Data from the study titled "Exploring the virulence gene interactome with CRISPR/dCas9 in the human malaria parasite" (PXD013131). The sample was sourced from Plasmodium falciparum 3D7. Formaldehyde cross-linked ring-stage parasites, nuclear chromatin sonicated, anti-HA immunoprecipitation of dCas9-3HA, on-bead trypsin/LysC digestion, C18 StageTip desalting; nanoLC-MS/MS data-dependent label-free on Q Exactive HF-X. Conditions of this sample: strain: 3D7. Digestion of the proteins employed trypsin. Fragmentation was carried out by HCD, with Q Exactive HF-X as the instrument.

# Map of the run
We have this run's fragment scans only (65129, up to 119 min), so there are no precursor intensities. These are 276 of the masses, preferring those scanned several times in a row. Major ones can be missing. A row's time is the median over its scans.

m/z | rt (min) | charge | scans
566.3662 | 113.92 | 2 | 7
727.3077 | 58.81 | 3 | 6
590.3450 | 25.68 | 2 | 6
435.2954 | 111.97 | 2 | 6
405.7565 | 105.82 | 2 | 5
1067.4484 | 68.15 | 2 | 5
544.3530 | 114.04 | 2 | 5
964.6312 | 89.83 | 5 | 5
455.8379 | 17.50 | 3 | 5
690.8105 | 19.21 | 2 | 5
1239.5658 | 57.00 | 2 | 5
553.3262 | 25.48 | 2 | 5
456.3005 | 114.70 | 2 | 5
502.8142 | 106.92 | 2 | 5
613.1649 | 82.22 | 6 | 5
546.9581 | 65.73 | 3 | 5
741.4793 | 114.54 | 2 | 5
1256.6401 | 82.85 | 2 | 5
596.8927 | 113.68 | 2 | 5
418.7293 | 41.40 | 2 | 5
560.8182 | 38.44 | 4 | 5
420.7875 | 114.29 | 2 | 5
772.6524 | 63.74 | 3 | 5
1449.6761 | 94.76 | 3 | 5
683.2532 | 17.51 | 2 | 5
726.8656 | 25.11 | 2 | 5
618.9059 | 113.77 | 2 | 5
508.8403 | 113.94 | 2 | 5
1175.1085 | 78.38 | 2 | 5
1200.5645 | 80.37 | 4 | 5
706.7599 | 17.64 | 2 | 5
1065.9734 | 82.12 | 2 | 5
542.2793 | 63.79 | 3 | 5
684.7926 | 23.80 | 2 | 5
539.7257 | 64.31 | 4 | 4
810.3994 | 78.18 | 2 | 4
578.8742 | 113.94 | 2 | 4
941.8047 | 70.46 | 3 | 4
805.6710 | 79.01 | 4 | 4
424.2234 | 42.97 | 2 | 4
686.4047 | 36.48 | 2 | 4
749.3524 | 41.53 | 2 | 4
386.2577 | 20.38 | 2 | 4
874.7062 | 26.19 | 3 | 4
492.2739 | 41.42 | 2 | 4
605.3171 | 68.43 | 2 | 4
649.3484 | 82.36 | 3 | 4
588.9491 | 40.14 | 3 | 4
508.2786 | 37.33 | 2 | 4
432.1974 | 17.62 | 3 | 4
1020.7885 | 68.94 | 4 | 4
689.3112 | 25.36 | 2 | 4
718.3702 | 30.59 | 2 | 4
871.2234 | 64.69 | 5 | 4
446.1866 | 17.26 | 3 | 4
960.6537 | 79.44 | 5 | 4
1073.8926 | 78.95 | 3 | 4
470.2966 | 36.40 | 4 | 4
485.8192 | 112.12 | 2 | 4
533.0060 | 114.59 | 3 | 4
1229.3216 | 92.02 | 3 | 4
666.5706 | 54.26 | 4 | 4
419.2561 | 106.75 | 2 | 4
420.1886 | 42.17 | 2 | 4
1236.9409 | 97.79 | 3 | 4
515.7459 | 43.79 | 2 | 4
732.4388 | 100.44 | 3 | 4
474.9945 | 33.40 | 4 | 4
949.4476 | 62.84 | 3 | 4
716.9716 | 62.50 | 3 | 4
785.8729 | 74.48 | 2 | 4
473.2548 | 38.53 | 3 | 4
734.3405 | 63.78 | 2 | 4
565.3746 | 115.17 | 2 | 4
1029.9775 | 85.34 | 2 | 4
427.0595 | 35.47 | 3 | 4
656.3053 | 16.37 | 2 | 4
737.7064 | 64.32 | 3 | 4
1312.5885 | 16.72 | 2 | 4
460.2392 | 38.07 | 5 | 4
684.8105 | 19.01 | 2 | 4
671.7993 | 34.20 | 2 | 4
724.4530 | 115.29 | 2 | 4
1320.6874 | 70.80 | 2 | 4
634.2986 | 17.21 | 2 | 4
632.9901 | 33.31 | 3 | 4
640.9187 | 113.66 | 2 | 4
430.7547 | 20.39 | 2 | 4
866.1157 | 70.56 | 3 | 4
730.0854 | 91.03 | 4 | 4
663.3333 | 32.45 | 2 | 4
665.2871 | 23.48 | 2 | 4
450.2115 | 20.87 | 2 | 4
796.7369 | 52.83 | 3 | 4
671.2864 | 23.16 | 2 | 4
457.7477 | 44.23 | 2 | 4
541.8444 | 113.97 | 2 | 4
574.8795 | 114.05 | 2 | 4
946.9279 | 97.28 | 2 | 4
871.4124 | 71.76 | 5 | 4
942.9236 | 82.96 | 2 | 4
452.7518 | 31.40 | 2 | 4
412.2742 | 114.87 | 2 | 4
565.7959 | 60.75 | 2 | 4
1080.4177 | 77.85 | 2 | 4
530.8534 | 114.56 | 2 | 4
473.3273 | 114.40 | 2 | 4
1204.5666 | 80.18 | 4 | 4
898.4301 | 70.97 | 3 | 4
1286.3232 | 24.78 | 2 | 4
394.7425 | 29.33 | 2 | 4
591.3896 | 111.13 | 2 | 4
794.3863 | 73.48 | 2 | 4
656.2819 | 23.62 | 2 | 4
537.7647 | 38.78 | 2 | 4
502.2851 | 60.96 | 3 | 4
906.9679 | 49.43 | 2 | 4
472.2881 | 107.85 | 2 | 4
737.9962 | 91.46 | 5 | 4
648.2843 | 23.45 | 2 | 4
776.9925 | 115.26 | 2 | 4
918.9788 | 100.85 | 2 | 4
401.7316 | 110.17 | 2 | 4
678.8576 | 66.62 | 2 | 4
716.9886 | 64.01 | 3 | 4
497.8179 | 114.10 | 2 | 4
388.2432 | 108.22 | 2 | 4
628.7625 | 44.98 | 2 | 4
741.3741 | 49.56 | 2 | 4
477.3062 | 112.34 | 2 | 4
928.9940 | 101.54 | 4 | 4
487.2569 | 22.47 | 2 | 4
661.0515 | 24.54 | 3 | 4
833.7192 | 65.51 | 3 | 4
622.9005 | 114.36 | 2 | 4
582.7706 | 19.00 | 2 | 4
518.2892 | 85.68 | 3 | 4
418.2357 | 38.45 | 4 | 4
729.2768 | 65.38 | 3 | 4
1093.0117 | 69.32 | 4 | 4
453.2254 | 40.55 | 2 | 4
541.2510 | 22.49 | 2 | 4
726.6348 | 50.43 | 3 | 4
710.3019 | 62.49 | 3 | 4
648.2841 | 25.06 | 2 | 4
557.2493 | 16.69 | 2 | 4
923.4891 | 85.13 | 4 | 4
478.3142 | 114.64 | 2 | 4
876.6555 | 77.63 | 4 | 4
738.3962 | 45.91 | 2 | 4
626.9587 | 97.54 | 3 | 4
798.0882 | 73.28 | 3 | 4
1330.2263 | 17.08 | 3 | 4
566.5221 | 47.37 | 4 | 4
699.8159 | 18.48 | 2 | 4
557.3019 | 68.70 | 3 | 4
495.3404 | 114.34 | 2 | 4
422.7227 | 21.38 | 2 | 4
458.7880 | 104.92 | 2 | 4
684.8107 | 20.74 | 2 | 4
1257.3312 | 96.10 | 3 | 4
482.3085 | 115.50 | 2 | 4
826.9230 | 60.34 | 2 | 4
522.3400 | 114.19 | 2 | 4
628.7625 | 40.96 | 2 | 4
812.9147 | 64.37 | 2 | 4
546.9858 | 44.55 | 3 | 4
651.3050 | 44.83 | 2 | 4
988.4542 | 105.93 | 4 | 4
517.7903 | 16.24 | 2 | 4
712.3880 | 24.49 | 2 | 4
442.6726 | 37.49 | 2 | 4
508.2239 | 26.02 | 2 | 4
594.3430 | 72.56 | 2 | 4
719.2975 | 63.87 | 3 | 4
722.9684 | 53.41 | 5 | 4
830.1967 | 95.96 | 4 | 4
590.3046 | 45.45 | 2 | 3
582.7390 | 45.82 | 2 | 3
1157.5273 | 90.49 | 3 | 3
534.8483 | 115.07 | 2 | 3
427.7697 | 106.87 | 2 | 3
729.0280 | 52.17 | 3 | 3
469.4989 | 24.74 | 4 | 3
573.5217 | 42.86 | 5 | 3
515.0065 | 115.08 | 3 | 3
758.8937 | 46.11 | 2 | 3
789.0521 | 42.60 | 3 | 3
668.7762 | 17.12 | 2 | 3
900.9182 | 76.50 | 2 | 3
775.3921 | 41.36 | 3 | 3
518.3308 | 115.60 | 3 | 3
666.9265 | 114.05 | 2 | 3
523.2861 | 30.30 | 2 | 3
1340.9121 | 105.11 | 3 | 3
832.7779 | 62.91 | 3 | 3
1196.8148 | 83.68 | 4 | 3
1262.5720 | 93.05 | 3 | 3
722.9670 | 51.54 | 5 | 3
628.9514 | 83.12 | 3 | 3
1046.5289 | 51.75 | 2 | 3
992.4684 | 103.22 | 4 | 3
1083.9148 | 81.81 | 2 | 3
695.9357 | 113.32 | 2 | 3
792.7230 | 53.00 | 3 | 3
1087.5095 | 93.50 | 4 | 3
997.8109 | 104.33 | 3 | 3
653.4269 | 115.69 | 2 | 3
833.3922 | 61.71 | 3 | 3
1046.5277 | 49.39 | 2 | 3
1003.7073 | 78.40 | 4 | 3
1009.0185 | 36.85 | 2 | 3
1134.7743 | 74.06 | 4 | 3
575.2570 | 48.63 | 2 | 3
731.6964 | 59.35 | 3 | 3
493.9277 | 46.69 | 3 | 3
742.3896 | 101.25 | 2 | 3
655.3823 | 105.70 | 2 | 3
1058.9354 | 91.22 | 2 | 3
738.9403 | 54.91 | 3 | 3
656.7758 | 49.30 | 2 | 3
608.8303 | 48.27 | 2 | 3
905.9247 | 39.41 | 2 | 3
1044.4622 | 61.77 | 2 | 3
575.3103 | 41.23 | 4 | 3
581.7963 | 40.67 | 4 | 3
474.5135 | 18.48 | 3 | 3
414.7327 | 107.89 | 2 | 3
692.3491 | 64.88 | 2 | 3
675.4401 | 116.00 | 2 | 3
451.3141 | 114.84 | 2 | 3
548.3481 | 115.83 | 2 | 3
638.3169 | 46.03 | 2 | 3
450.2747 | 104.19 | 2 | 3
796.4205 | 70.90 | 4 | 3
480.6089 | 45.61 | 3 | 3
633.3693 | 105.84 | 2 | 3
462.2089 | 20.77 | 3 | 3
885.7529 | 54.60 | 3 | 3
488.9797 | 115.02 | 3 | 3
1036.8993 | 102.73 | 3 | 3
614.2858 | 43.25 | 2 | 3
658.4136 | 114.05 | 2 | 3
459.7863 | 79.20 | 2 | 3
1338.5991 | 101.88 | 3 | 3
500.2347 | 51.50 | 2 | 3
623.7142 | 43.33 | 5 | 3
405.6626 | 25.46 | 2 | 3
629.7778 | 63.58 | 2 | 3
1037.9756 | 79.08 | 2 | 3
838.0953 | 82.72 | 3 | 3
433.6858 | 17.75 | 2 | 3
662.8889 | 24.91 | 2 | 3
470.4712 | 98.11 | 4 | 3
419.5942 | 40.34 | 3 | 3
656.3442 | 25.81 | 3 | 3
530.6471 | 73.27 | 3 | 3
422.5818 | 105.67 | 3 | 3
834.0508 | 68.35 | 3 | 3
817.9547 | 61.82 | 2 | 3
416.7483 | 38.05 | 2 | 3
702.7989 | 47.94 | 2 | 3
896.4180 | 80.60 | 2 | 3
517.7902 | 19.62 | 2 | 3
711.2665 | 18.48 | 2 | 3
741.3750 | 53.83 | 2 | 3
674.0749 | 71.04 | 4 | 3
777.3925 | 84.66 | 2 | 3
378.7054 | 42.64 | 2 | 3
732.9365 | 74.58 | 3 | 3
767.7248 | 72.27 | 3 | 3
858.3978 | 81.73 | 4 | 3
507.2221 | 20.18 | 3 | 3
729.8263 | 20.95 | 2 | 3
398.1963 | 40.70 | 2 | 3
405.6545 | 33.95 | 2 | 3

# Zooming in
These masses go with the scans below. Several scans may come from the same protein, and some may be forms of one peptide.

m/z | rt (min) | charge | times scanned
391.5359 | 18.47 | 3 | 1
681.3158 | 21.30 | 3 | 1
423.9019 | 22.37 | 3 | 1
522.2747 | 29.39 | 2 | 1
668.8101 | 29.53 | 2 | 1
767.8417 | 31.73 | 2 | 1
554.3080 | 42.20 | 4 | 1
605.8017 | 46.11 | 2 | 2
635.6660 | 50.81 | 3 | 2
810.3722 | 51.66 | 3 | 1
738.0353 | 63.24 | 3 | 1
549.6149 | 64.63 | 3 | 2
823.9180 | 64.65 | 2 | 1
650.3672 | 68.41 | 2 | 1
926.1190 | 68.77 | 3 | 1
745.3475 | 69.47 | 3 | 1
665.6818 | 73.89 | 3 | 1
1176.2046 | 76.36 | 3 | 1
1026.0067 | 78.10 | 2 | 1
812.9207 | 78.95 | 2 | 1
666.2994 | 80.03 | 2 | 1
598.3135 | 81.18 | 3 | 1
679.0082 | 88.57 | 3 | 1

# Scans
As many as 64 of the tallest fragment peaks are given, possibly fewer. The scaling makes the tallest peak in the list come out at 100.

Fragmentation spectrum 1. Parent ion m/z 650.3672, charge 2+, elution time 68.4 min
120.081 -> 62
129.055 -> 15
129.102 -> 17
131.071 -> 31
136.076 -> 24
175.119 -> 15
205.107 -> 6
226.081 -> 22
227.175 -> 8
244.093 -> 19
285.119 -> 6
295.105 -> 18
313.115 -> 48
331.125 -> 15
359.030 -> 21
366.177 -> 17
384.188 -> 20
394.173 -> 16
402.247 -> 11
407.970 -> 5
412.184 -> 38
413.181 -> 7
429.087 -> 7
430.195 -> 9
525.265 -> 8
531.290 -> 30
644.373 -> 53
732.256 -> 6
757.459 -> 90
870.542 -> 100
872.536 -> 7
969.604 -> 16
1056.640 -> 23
Leading candidate: ENSVILLENLR, 99%
Source protein: Phosphoglycerate kinase (PGK, P27362)
Ions assigned:
175.12,y1+
226.08,b2-H2O+
227.18,int. IL
244.09,b2+
313.12,b3-H2O+
331.13,b3+
402.25,y3+
412.18,b4-H2O+
430.20,b4+
525.27,b5-H2O+
531.29,y4+
644.37,y5+
757.46,y6+
870.54,y7+
969.60,y8+
1056.64,y9+

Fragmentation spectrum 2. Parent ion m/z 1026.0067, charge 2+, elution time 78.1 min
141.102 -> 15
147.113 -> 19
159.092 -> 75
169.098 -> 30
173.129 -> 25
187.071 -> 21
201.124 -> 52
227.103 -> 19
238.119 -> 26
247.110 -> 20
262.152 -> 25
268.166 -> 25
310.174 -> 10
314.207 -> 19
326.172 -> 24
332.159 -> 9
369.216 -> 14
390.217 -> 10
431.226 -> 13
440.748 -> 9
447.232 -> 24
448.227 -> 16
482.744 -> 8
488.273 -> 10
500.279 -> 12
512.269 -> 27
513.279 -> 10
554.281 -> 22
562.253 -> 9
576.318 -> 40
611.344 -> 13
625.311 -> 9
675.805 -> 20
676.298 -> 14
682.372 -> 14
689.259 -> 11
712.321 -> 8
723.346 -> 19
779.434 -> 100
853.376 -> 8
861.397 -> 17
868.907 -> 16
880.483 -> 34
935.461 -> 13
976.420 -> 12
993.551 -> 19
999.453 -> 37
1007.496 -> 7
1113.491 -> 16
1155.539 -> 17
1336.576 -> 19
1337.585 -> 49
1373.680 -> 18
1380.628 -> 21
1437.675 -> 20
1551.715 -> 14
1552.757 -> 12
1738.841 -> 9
Leading candidate: TVIWNGPQGVFEM(ox)PNFAK, 99%
Source protein: Phosphoglycerate kinase (PGK, P27362)
Ions assigned:
147.11,y1+
159.09,Imm-W
173.13,a2+
201.12,b2+
314.21,b3+
500.28,b4+
513.28,int. VIWN
576.32,y5+
723.35,y6+
935.46,b9-H2O+
999.45,y8+
1155.54,y10+
1373.68,y13-CH4SO+
1380.63,y12+
1437.68,y13+
1551.72,y14+

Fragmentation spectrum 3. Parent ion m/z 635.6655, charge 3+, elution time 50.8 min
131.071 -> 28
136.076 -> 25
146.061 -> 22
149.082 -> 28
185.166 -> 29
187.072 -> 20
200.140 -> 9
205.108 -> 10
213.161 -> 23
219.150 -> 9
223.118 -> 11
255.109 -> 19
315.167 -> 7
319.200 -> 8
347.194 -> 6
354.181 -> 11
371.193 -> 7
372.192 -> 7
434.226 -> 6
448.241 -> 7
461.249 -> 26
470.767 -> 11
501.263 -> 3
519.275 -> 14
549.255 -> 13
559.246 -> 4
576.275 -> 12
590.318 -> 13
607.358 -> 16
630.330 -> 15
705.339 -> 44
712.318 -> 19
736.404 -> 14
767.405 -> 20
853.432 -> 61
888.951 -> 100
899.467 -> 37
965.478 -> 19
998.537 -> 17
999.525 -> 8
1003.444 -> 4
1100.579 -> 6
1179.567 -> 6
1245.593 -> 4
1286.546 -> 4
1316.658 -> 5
Leading candidate: KAGDVVRVDIFEDTQGR, 90%
Source protein: Single-strand telomeric DNA-binding protein GBP2, putative (PF3D7_1006800, Q8IJX3)
Ions assigned:
200.14,b2+
354.18,b4-H2O+
371.19,int. GDVV
372.19,b4+
461.25,y4+
470.77,b9++
559.25,y5-NH3+
576.28,y5+
767.41,y13++
853.43,y15++
888.95,y16++
965.48,y8+
1179.57,y10+

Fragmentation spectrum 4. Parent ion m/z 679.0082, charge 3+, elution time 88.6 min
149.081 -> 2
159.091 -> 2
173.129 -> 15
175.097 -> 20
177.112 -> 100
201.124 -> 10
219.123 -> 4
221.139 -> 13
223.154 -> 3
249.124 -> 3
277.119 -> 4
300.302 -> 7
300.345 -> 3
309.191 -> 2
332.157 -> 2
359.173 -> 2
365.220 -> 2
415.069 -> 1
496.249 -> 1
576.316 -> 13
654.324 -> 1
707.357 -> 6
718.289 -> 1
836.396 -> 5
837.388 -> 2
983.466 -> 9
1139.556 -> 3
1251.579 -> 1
Compared with scan 2, the neutral mass is about 16.00 Da lighter. The peaks in common include that scan's b2+ and y5+. Moved by the same mass: scan 2's y6+ to 707.36, y8+ to 983.47, y10+ to 1139.56.
Leading candidate: TVIWNGPQGVFEMPNFAK, 90%
Source protein: Phosphoglycerate kinase (PGK, P27362)
Ions assigned:
159.09,Imm-W
173.13,a2+
201.12,b2+
359.17,int. PNF
365.22,y3+
576.32,y5+
654.32,b6-NH3+
707.36,y6+
836.40,y7+
983.47,y8+
1139.56,y10+

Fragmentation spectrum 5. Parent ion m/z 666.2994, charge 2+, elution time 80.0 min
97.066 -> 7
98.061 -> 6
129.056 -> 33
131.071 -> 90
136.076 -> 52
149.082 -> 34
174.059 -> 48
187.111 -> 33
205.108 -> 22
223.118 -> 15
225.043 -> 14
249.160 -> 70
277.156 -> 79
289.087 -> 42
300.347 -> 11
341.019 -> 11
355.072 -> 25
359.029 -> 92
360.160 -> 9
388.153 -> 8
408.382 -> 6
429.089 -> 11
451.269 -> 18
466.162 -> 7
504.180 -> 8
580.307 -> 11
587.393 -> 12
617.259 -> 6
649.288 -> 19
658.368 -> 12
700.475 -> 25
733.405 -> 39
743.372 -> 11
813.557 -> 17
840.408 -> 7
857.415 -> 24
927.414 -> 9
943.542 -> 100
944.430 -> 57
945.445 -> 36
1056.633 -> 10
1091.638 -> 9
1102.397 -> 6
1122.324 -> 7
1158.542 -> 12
Leading candidate: (ac)-MDVSNYEYLR, 99%
Source protein: Multidrug resistance protein 2 (PF3D7_1447900, Q8IKZ6)
Ions assigned:
136.08,Imm-Y
174.06,b1+
289.09,b2+
360.16,a3+
388.15,b3+
451.27,y3+
580.31,y4+
743.37,y5+
857.42,y6+
927.41,y7-NH3+
1158.54,y9+

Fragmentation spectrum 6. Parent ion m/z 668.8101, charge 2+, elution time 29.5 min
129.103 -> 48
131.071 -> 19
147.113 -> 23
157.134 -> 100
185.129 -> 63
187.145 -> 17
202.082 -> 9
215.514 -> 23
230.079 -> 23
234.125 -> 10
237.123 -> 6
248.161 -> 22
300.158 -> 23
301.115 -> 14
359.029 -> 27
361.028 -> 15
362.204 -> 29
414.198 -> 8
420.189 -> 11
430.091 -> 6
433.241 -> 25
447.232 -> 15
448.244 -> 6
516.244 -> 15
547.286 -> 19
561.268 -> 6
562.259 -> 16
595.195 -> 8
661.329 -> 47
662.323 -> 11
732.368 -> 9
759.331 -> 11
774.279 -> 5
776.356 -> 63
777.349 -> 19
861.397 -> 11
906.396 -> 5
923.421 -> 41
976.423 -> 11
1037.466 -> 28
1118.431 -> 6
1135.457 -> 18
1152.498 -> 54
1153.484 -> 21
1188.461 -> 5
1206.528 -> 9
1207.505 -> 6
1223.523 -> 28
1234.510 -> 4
Leading candidate: IADNFDNNANTK, 99%
Source protein: Phosphoglycerate kinase (PGK, P27362)
Ions assigned:
129.10,y1-H2O+
147.11,y1+
157.13,a2+
185.13,b2+
202.08,int. DN-CO
230.08,int. DN
248.16,y2+
300.16,b3+
301.12,int. ADN
362.20,y3+
414.20,b4+
433.24,y4+
547.29,y5+
561.27,b5+
661.33,y6+
759.33,y7-NH3+
776.36,y7+
906.40,y8-NH3+
923.42,y8+
1037.47,y9+
1152.50,y10+
1223.52,y11+

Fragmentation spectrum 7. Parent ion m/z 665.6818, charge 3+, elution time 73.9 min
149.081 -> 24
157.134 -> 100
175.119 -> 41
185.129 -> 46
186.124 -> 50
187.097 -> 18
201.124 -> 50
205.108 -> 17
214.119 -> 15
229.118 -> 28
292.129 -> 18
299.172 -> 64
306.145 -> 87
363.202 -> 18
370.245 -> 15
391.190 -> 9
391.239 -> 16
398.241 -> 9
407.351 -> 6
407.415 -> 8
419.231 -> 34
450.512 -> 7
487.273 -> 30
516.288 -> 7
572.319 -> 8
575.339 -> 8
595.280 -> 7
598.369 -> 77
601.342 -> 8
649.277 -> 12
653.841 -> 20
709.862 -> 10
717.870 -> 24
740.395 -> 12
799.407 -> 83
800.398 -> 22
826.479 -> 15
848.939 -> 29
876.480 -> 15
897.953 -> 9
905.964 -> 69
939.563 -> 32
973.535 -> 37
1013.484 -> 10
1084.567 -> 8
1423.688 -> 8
Leading candidate: AINVYQYILEEGGRVDR, 90%
Source protein: Uncharacterized protein (PF3D7_1445700, Q8IL16)
Ions assigned:
157.13,a2+
175.12,y1+
185.13,b2+
186.12,int. NV-CO
214.12,int. NV
292.13,int. YQ
299.17,b3+
370.25,a4+
398.24,b4+
653.84,y11++
717.87,y12++
799.41,y13++
848.94,y14++
905.96,y15++

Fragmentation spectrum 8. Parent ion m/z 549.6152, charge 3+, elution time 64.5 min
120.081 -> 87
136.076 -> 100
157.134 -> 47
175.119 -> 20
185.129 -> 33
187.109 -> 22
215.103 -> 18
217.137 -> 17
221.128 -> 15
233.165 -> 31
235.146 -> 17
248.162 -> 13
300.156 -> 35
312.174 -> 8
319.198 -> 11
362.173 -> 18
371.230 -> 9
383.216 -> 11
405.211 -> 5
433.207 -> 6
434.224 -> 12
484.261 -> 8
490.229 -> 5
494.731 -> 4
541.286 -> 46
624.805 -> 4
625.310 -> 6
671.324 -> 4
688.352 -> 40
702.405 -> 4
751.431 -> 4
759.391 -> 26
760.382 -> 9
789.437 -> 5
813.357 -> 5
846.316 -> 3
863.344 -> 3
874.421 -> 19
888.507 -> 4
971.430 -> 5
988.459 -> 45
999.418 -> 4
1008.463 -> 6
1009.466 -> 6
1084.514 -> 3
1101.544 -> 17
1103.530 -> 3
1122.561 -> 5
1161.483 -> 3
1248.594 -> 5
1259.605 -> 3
Leading candidate: LADVFINDAFGTAHR, 99%
Source protein: Phosphoglycerate kinase (PGK, P27362)
Ions assigned:
120.08,Imm-F
157.13,a2+
175.12,y1+
185.13,b2+
187.11,int. DV-CO
215.10,int. DV
300.16,b3+
312.17,y2+
362.17,int. DVF
383.22,y3+
433.21,int. ADVF
484.26,y4+
490.23,int. FIND
494.73,y9++
541.29,y5+
624.81,y11++
625.31,y11++ 13C
671.32,y6-NH3+
688.35,y6+
759.39,y7+
874.42,y8+
971.43,y9-NH3+
988.46,y9+
1084.51,y10-NH3+
1101.54,y10+

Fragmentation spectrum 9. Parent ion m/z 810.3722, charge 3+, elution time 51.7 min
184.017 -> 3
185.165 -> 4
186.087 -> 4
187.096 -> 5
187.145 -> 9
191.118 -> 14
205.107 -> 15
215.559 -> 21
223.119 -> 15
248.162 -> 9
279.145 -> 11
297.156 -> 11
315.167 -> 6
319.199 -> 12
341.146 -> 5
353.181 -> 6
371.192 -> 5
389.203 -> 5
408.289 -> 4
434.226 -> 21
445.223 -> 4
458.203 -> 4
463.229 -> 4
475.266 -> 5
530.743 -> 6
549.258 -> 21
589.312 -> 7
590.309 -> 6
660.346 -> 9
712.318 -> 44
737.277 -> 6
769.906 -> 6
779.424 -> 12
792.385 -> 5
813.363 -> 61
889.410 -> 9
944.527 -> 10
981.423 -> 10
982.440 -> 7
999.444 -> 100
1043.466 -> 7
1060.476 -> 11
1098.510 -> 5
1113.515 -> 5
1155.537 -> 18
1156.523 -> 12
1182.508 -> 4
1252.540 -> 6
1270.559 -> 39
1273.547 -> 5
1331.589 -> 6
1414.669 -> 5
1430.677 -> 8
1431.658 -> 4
Leading candidate: AFKQNANDNGVDGVWTYDDATK, 75% / none of these, 25%
Ions assigned:
186.09,int. NA
191.12,a2+
248.16,y2+
319.20,y3+
371.19,int. VDGV
434.23,y4+
458.20,int. DGVW
475.27,b4+
530.74,b10++
549.26,y5+
589.31,b5+
660.35,b6+
712.32,y6+
813.36,y7+
889.41,b8+
981.42,y8-H2O+
999.44,y8+
1043.47,b10-NH3+
1060.48,b10+
1098.51,y9+
1155.54,y10+
1252.54,y11-H2O+
1270.56,y11+
1331.59,b13+
1430.68,b14+

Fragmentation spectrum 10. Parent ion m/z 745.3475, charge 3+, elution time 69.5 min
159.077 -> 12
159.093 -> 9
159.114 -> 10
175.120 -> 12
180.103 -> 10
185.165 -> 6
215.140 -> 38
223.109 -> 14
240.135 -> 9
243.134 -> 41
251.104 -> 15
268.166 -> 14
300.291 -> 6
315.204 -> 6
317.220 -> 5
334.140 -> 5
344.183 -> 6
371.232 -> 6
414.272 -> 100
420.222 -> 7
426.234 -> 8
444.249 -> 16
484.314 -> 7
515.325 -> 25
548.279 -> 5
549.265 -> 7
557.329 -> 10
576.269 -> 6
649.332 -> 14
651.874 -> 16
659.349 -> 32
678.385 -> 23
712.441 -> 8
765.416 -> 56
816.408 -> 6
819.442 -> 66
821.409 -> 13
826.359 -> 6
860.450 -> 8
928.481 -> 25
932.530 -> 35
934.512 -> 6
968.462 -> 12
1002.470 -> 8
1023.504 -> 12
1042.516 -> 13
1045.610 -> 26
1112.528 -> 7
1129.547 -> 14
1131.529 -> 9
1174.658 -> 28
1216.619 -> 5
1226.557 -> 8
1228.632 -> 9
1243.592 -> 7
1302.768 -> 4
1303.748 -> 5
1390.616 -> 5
Leading candidate: IETSYSYFNSNYSYTPGLK, 99%
Source protein: DNA/RNA-binding protein ALBA4 (ALBA4, A0A5K1K8Y8)
Ions assigned:
159.11,y3++
215.14,a2+
223.11,int. SY-CO
243.13,b2+
251.10,int. SY
268.17,int. PGL
317.22,y3+
344.18,b3+
414.27,y4+
515.33,y5+
576.27,b5-H2O+
678.39,y6+
765.42,y7+
826.36,b7-H2O+
928.48,y8+
1042.52,y9+
1112.53,y10-NH3+
1129.55,y10+
1226.56,y11-NH3+
1243.59,y11+

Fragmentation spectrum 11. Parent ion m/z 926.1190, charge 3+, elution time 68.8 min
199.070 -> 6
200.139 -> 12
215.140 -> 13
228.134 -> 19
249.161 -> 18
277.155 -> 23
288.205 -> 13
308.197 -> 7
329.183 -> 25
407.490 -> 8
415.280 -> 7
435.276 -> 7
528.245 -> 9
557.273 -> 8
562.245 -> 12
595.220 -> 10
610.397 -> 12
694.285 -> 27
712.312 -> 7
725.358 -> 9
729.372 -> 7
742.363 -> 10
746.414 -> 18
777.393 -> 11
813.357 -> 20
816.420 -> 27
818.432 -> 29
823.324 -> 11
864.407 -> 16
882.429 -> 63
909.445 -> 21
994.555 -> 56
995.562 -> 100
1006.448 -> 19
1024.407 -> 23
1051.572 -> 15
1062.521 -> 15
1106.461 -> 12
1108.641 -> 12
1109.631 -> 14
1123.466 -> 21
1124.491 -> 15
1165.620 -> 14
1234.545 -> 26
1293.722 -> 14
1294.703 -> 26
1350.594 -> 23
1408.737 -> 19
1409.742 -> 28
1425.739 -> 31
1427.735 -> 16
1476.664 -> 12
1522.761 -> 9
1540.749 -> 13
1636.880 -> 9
Leading candidate: HNDNNVESNVLNPYNTNSYNVLLK via the M+1 peak, 90%
Source protein: mRNA-decapping enzyme subunit 1, putative (PF3D7_1032100, Q8IJ85)
Ions assigned:
562.25,b10++
595.22,b5+
694.29,b6+
818.43,y14-NH3++
823.32,b7+
1024.41,b9+
1051.57,y9+
1106.46,b10-NH3+
1123.47,b10+
1165.62,y10+
1350.59,b12+
1425.74,y12+
1522.76,y13-NH3+

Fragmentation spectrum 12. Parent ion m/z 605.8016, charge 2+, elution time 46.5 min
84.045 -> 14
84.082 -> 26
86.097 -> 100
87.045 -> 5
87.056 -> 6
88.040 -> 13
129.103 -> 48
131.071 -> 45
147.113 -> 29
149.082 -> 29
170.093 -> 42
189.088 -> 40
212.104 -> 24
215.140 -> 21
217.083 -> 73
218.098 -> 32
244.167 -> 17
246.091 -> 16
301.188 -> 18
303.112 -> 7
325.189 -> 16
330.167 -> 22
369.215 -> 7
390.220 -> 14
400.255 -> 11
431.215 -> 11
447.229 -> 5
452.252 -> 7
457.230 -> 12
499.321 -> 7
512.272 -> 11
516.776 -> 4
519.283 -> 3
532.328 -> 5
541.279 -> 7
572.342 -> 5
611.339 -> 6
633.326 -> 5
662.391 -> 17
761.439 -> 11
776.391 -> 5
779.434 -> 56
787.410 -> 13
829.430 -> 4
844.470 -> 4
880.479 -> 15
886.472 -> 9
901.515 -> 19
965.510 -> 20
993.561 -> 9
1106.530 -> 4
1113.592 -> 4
Leading candidate: NMGM(ox)VYVVGPK, 99%
Source protein: DNA/RNA-binding protein ALBA4 (ALBA4, A0A5K1K8Y8)
Ions assigned:
84.08,Imm-K-NH3
87.06,a1+
129.10,y1-H2O+
147.11,y1+
218.10,a2+
244.17,y2+
246.09,b2+
301.19,y3+
303.11,b3+
400.26,y4+
499.32,y5+
662.39,y6+
901.52,y9-CH4SO+
965.51,y9+

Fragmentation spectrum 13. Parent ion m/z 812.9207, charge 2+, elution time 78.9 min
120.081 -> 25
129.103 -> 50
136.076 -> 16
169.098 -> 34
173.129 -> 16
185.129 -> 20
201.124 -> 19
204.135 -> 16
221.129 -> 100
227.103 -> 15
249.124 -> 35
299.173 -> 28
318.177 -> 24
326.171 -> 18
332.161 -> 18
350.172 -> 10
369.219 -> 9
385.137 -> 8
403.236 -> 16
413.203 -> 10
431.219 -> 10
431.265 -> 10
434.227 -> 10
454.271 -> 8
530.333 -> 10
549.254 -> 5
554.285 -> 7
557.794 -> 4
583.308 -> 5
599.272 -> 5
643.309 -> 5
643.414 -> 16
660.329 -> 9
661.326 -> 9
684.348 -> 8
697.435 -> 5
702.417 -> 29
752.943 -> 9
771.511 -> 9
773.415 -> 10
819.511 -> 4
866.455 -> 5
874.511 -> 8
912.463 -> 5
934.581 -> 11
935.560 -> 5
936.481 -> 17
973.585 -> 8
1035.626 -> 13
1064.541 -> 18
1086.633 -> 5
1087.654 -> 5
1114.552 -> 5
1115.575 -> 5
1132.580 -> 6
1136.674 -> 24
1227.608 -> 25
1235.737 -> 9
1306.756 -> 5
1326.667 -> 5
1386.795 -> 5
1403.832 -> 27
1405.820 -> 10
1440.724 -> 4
Leading candidate: AINVYQYILEEGGR, 99%
Source protein: Uncharacterized protein (PF3D7_1445700, Q8IL16)
Ions assigned:
136.08,Imm-Y
185.13,b2+
299.17,b3+
643.31,y6-NH3+
660.33,y6+
773.42,y7+
936.48,y8+
1064.54,y9+
1227.61,y10+
1326.67,y11+
1440.72,y12+

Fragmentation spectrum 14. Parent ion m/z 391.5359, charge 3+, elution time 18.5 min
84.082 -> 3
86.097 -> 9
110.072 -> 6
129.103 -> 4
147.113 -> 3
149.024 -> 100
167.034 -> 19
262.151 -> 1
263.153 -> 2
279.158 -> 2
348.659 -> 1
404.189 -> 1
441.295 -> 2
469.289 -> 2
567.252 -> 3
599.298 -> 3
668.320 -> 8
Leading candidate: RVNVHYNDR, 90%
Source protein: Uncharacterized protein (PF3D7_1445700, Q8IL16)
Ions assigned:
110.07,Imm-H
404.19,y3+
441.30,a4+
469.29,b4+
567.25,y4+

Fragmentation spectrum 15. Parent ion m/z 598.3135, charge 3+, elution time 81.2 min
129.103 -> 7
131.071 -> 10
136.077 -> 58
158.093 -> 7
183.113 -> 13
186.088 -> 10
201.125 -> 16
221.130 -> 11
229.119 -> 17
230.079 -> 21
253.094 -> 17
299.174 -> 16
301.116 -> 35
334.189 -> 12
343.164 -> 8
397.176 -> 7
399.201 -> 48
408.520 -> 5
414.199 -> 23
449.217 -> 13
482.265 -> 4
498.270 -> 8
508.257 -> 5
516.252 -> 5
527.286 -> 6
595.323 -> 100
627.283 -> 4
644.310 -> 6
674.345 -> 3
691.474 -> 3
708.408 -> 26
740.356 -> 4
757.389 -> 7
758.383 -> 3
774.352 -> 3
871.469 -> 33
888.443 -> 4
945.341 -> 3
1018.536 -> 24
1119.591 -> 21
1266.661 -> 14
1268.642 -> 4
Leading candidate: IDNALFTFYLPVHDK, 99%
Source protein: Plasmepsin IV (PMIV, Q8IM16)
Ions assigned:
129.10,y1-H2O+
136.08,Imm-Y
158.09,int. NA-CO
186.09,int. NA
201.13,a2+
229.12,b2+
230.08,int. DN
253.09,int. HD
299.17,int. NAL
301.12,int. DNA
334.19,int. PVH
343.16,b3+
397.18,b4-NH3+
399.20,y3+
414.20,b4+
449.22,int. PVHD
498.27,y4+
527.29,b5+
595.32,y5+
708.41,y6+
757.39,b7-H2O+
758.38,b7-NH3+
871.47,y7+
1018.54,y8+
1119.59,y9+
1266.66,y10+

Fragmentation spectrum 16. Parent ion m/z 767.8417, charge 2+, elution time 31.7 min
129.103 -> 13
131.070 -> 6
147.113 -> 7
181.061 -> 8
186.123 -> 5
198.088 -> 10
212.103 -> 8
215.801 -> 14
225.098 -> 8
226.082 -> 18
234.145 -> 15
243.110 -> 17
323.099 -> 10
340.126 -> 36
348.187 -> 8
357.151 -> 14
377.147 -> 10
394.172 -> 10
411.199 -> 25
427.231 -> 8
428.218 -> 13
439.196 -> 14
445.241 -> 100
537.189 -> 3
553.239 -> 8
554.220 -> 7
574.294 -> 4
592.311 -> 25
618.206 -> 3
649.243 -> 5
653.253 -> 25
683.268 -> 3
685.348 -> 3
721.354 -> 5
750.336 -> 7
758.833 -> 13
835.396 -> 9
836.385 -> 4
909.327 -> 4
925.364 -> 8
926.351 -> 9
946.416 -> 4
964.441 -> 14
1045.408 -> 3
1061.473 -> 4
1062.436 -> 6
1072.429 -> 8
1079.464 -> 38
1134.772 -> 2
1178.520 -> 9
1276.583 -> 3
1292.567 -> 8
Leading candidate: QNNVDENEFPNSK, 99%
Source protein: DNA/RNA-binding protein ALBA4 (ALBA4, A0A5K1K8Y8)
Ions assigned:
129.10,y1-H2O+
147.11,y1+
212.10,int. PN
225.10,b2-H2O+
226.08,b2-NH3+
234.15,y2+
243.11,b2+
340.13,b3-NH3+
348.19,y3+
357.15,b3+
427.23,y4-H2O+
428.22,y4-NH3+
439.20,b4-NH3+
445.24,y4+
553.24,b5-H2O+
554.22,b5-NH3+
574.29,y5-H2O+
592.31,y5+
683.27,b6-NH3+
721.35,y6+
758.83,parent-H2O++
835.40,y7+
925.36,b8-H2O+
926.35,b8-NH3+
946.42,y8-H2O+
964.44,y8+
1062.44,y9-NH3+
1072.43,b9-H2O+
1079.46,y9+
1178.52,y10+
1292.57,y11+

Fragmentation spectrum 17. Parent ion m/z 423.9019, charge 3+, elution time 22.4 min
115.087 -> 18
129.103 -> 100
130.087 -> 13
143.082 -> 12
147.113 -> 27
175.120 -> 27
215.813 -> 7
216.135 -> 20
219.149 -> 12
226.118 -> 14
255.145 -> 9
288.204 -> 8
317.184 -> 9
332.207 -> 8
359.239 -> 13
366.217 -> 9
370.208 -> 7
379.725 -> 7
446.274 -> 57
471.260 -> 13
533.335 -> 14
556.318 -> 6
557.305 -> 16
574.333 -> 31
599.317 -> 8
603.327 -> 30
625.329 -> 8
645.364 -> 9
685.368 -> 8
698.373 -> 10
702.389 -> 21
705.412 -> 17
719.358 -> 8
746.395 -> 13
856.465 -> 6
Leading candidate: SKTPGPGAQSALR, 99%
Source protein: 40S ribosomal protein S11 (PF3D7_0516200, A0A5K1K925)
Ions assigned:
175.12,y1+
216.14,b2+
226.12,int. PGA
288.20,y2+
317.18,b3+
359.24,y3+
446.27,y4+
471.26,b5+
556.32,y5-H2O+
557.31,y5-NH3+
574.33,y5+
625.33,b7+
645.36,y6+
685.37,y7-NH3+
702.39,y7+
856.47,y9+

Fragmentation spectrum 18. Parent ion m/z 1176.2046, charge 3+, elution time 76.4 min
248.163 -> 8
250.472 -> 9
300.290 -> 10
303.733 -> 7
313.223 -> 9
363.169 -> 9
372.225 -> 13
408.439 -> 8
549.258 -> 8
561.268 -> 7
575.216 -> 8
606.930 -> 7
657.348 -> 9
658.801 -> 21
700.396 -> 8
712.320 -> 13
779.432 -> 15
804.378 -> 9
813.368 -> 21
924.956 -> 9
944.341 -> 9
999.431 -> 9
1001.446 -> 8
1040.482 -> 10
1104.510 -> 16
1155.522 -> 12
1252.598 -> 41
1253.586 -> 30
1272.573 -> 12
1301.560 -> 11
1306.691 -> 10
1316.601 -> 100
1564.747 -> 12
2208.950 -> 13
Leading candidate: IADNFDNNANTKFVTDEEGIPDNWM(ox)GLDAGPK via the M+2 peak, 50% / IADNFDNNANTKFVTDEEGIPDNW(ox)MGLDAGPK via the M+2 peak, 5% / none of these, 45%
Same sequence; the site is what is uncertain.
Source protein: Phosphoglycerate kinase (PGK, P27362), if the peptide is right
Ions assigned, taking the likeliest candidate:
372.23,y4+
561.27,b5+
657.35,y7+
658.80,y12++
804.38,y8+
1104.51,y10+
1252.60,y12-CH4SO+
1301.56,b12-NH3+
1316.60,y12+
1564.75,b14+

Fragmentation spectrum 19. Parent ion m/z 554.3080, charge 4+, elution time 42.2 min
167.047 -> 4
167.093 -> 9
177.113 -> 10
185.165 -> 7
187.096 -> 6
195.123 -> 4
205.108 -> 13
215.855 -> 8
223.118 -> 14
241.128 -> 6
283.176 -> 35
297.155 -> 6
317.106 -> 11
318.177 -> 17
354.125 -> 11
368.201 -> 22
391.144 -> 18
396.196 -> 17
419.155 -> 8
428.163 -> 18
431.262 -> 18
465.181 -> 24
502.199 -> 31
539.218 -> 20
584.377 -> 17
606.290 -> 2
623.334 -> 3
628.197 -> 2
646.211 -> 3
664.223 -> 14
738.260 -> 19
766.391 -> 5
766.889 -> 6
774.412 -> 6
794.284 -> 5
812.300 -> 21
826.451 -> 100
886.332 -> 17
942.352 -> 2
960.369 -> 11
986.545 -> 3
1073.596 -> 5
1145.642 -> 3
Leading candidate: KGAITIVGGGDTASLVEQQNKK, 90%
Source protein: Phosphoglycerate kinase (PGK, P27362)
Ions assigned:
177.11,b4-NH3++
584.38,b6+
766.39,y15++
766.89,y15++ 13C
774.41,y6+
1073.60,y9+

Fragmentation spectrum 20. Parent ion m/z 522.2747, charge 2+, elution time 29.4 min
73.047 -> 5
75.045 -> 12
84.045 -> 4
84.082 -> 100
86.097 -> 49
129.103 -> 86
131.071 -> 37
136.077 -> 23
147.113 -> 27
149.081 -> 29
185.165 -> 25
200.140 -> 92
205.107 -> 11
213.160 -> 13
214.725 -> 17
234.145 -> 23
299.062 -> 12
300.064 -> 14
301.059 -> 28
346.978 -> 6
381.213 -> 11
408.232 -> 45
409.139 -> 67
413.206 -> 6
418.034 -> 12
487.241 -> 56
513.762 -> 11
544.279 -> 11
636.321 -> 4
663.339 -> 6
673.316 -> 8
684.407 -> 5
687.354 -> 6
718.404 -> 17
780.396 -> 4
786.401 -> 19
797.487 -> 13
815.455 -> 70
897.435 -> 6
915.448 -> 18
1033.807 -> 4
Leading candidate: KELEYFSK, 99%
Source protein: Phosphoglycerate kinase (PGK, P27362)
Ions assigned:
84.05,Imm-E-H2O
84.08,Imm-K-NH3
86.10,Imm-L/I
129.10,y1-H2O+
136.08,Imm-Y
147.11,y1+
234.15,y2+
381.21,y3+
513.76,parent-NH3++
544.28,y4+
663.34,b5+
673.32,y5+
786.40,y6+
897.44,b7+
915.45,y7+

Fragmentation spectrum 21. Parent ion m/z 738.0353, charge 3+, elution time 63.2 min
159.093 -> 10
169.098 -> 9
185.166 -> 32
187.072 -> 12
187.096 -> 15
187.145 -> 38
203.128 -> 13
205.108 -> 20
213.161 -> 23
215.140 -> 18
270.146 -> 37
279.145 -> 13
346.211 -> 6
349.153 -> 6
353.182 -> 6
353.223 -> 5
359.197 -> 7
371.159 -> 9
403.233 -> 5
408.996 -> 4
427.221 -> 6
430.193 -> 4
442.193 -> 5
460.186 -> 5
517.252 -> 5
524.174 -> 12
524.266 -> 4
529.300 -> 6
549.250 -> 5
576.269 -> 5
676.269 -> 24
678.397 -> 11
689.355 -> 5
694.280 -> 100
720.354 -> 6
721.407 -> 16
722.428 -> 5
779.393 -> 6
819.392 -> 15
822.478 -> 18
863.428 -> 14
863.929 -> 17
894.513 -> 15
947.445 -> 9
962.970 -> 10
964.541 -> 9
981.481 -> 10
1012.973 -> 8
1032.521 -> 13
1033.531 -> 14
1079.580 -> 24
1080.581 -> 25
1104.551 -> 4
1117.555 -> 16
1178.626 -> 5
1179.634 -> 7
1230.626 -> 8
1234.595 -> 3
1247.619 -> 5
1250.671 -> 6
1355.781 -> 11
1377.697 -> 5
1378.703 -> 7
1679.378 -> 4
Leading candidate: SSLAQSNFFLGLKQDDDAQK, 90%
Source protein: Uncharacterized protein (PF3D7_1138700, Q8IHX8)
Ions assigned:
270.15,b3-H2O+
346.21,y3+
359.20,b4+
576.27,y5+
689.36,y12++
863.43,y15++
863.93,y15++ 13C
947.45,y8+
962.97,y17++
1117.56,y10+
1230.63,y11+
1247.62,b12-H2O+
1377.70,y12+
1378.70,y12+ 13C
Likely also present: TLKGETTTEAVDAATAEKVFK (3+, m/z 737.39): b2+ 215.14, b5+ 529.30, y7+ 822.48, b10+ 1032.52, y10+ 1079.58

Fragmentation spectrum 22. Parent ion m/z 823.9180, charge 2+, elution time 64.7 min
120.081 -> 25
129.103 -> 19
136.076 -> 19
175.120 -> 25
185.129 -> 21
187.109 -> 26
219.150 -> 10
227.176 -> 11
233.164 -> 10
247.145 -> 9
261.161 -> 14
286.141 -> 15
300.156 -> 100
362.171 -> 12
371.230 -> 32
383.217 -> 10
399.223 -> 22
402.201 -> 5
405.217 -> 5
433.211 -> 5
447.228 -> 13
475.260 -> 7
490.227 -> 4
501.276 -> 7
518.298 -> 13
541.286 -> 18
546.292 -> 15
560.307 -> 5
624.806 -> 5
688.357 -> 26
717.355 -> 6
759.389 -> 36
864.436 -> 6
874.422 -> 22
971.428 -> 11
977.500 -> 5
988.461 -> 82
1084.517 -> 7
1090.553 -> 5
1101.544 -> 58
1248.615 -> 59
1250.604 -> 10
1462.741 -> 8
The same neutral mass as scan 8, at another charge and at about the same time. Shared peaks include that scan's y3+, y5+, y6+, y7+, y8+, y9+, y10+ and y11++.
Leading candidate: LADVFINDAFGTAHR, 99%
Source protein: Phosphoglycerate kinase (PGK, P27362)
Ions assigned:
120.08,Imm-F
175.12,y1+
185.13,b2+
219.15,int. VF-CO
233.16,int. FI-CO
247.15,int. VF
261.16,int. FI
286.14,int. ADV
300.16,b3+
362.17,int. DVF
371.23,a4+
383.22,y3+
399.22,b4+
433.21,int. ADVF
490.23,int. FIND
518.30,a5+
541.29,y5+
546.29,b5+
624.81,y11++
688.36,y6+
759.39,y7+
874.42,y8+
971.43,y9-NH3+
988.46,y9+
1084.52,y10-NH3+
1101.54,y10+
1248.62,y11+

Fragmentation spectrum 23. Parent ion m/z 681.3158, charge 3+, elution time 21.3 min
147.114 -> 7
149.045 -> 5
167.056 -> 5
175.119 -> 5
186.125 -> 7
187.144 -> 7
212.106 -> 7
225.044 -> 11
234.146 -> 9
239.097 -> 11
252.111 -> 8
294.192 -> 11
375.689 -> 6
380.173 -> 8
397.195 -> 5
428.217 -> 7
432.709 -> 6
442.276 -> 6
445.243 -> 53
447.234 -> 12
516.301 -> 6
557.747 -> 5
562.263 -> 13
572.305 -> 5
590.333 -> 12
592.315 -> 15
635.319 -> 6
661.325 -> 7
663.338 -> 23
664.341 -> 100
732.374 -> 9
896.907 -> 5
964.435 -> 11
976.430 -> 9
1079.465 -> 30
Compared with scan 16, this peptide measures about 507.26 Da heavier. Shared peaks include scan 16's y1+, y2+, y4+, y5+, y8+ and y9+.
Leading candidate: HNQKQNNVDENEFPNSK, 99%
Source protein: DNA/RNA-binding protein ALBA4 (ALBA4, A0A5K1K8Y8)
Ions assigned:
147.11,y1+
234.15,y2+
252.11,b2+
375.69,b6++
380.17,b3+
428.22,y4-NH3+
432.71,b7++
445.24,y4+
592.32,y5+
964.44,y8+
1079.47,y9+

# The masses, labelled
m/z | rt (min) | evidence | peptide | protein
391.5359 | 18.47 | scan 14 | RVNVHYNDR | Uncharacterized protein (Q8IL16)
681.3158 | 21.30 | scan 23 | HNQKQNNVDENEFPNSK | ALBA4
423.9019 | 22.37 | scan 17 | SKTPGPGAQSALR | 40S ribosomal protein S11 (A0A5K1K925)
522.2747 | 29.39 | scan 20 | KELEYFSK | PGK
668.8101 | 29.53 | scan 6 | IADNFDNNANTK | PGK
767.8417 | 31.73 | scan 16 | QNNVDENEFPNSK | ALBA4
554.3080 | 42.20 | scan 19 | KGAITIVGGGDTASLVEQQNKK | PGK
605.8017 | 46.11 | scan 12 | NMGM(ox)VYVVGPK | ALBA4
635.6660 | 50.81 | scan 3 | KAGDVVRVDIFEDTQGR | Single-strand telomeric DNA-binding protein GBP2, putative (Q8IJX3)
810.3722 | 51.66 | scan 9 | AFKQNANDNGVDGVWTYDDATK (uncertain) | -
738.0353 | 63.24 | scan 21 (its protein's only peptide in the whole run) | SSLAQSNFFLGLKQDDDAQK | Uncharacterized protein (Q8IHX8) (rests on one peptide)
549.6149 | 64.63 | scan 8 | LADVFINDAFGTAHR | PGK
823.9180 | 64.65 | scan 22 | LADVFINDAFGTAHR | PGK
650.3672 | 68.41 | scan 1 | ENSVILLENLR | PGK
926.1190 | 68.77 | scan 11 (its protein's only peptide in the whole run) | HNDNNVESNVLNPYNTNSYNVLLK via the M+1 peak | mRNA-decapping enzyme subunit 1, putative (Q8IJ85) (rests on one peptide)
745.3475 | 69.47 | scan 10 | IETSYSYFNSNYSYTPGLK | ALBA4
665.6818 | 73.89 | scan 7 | AINVYQYILEEGGRVDR | Uncharacterized protein (Q8IL16)
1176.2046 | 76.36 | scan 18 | IADNFDNNANTKFVTDEEGIPDNWM(ox)GLDAGPK via the M+2 peak (uncertain) | PGK, if the peptide is right
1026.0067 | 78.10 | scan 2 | TVIWNGPQGVFEM(ox)PNFAK | PGK
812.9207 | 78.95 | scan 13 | AINVYQYILEEGGR | Uncharacterized protein (Q8IL16)
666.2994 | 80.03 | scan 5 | (ac)-MDVSNYEYLR | Multidrug resistance protein 2 (Q8IKZ6)
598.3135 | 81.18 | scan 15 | IDNALFTFYLPVHDK | PMIV
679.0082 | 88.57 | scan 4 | TVIWNGPQGVFEMPNFAK | PGK

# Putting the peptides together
- Scans 1, 2, 4, 6, 8, 19, 20 and 22: 6 peptides of Phosphoglycerate kinase (PGK, P27362). These scans cover residues 112-122, 156-170, 191-198, 287-298, 332-349 and 364-385 of its 416 residues. Scan 18 may belong here too.
- Scans 7, 13 and 14: 3 peptides of Uncharacterized protein (PF3D7_1445700, Q8IL16). These scans cover residues 78-86 and 280-296 of its 351 residues.
- Scans 10, 12, 16 and 23: 4 peptides of DNA/RNA-binding protein ALBA4 (ALBA4, A0A5K1K8Y8). These scans cover residues 7-23, 81-99 and 250-260 of its 372 residues.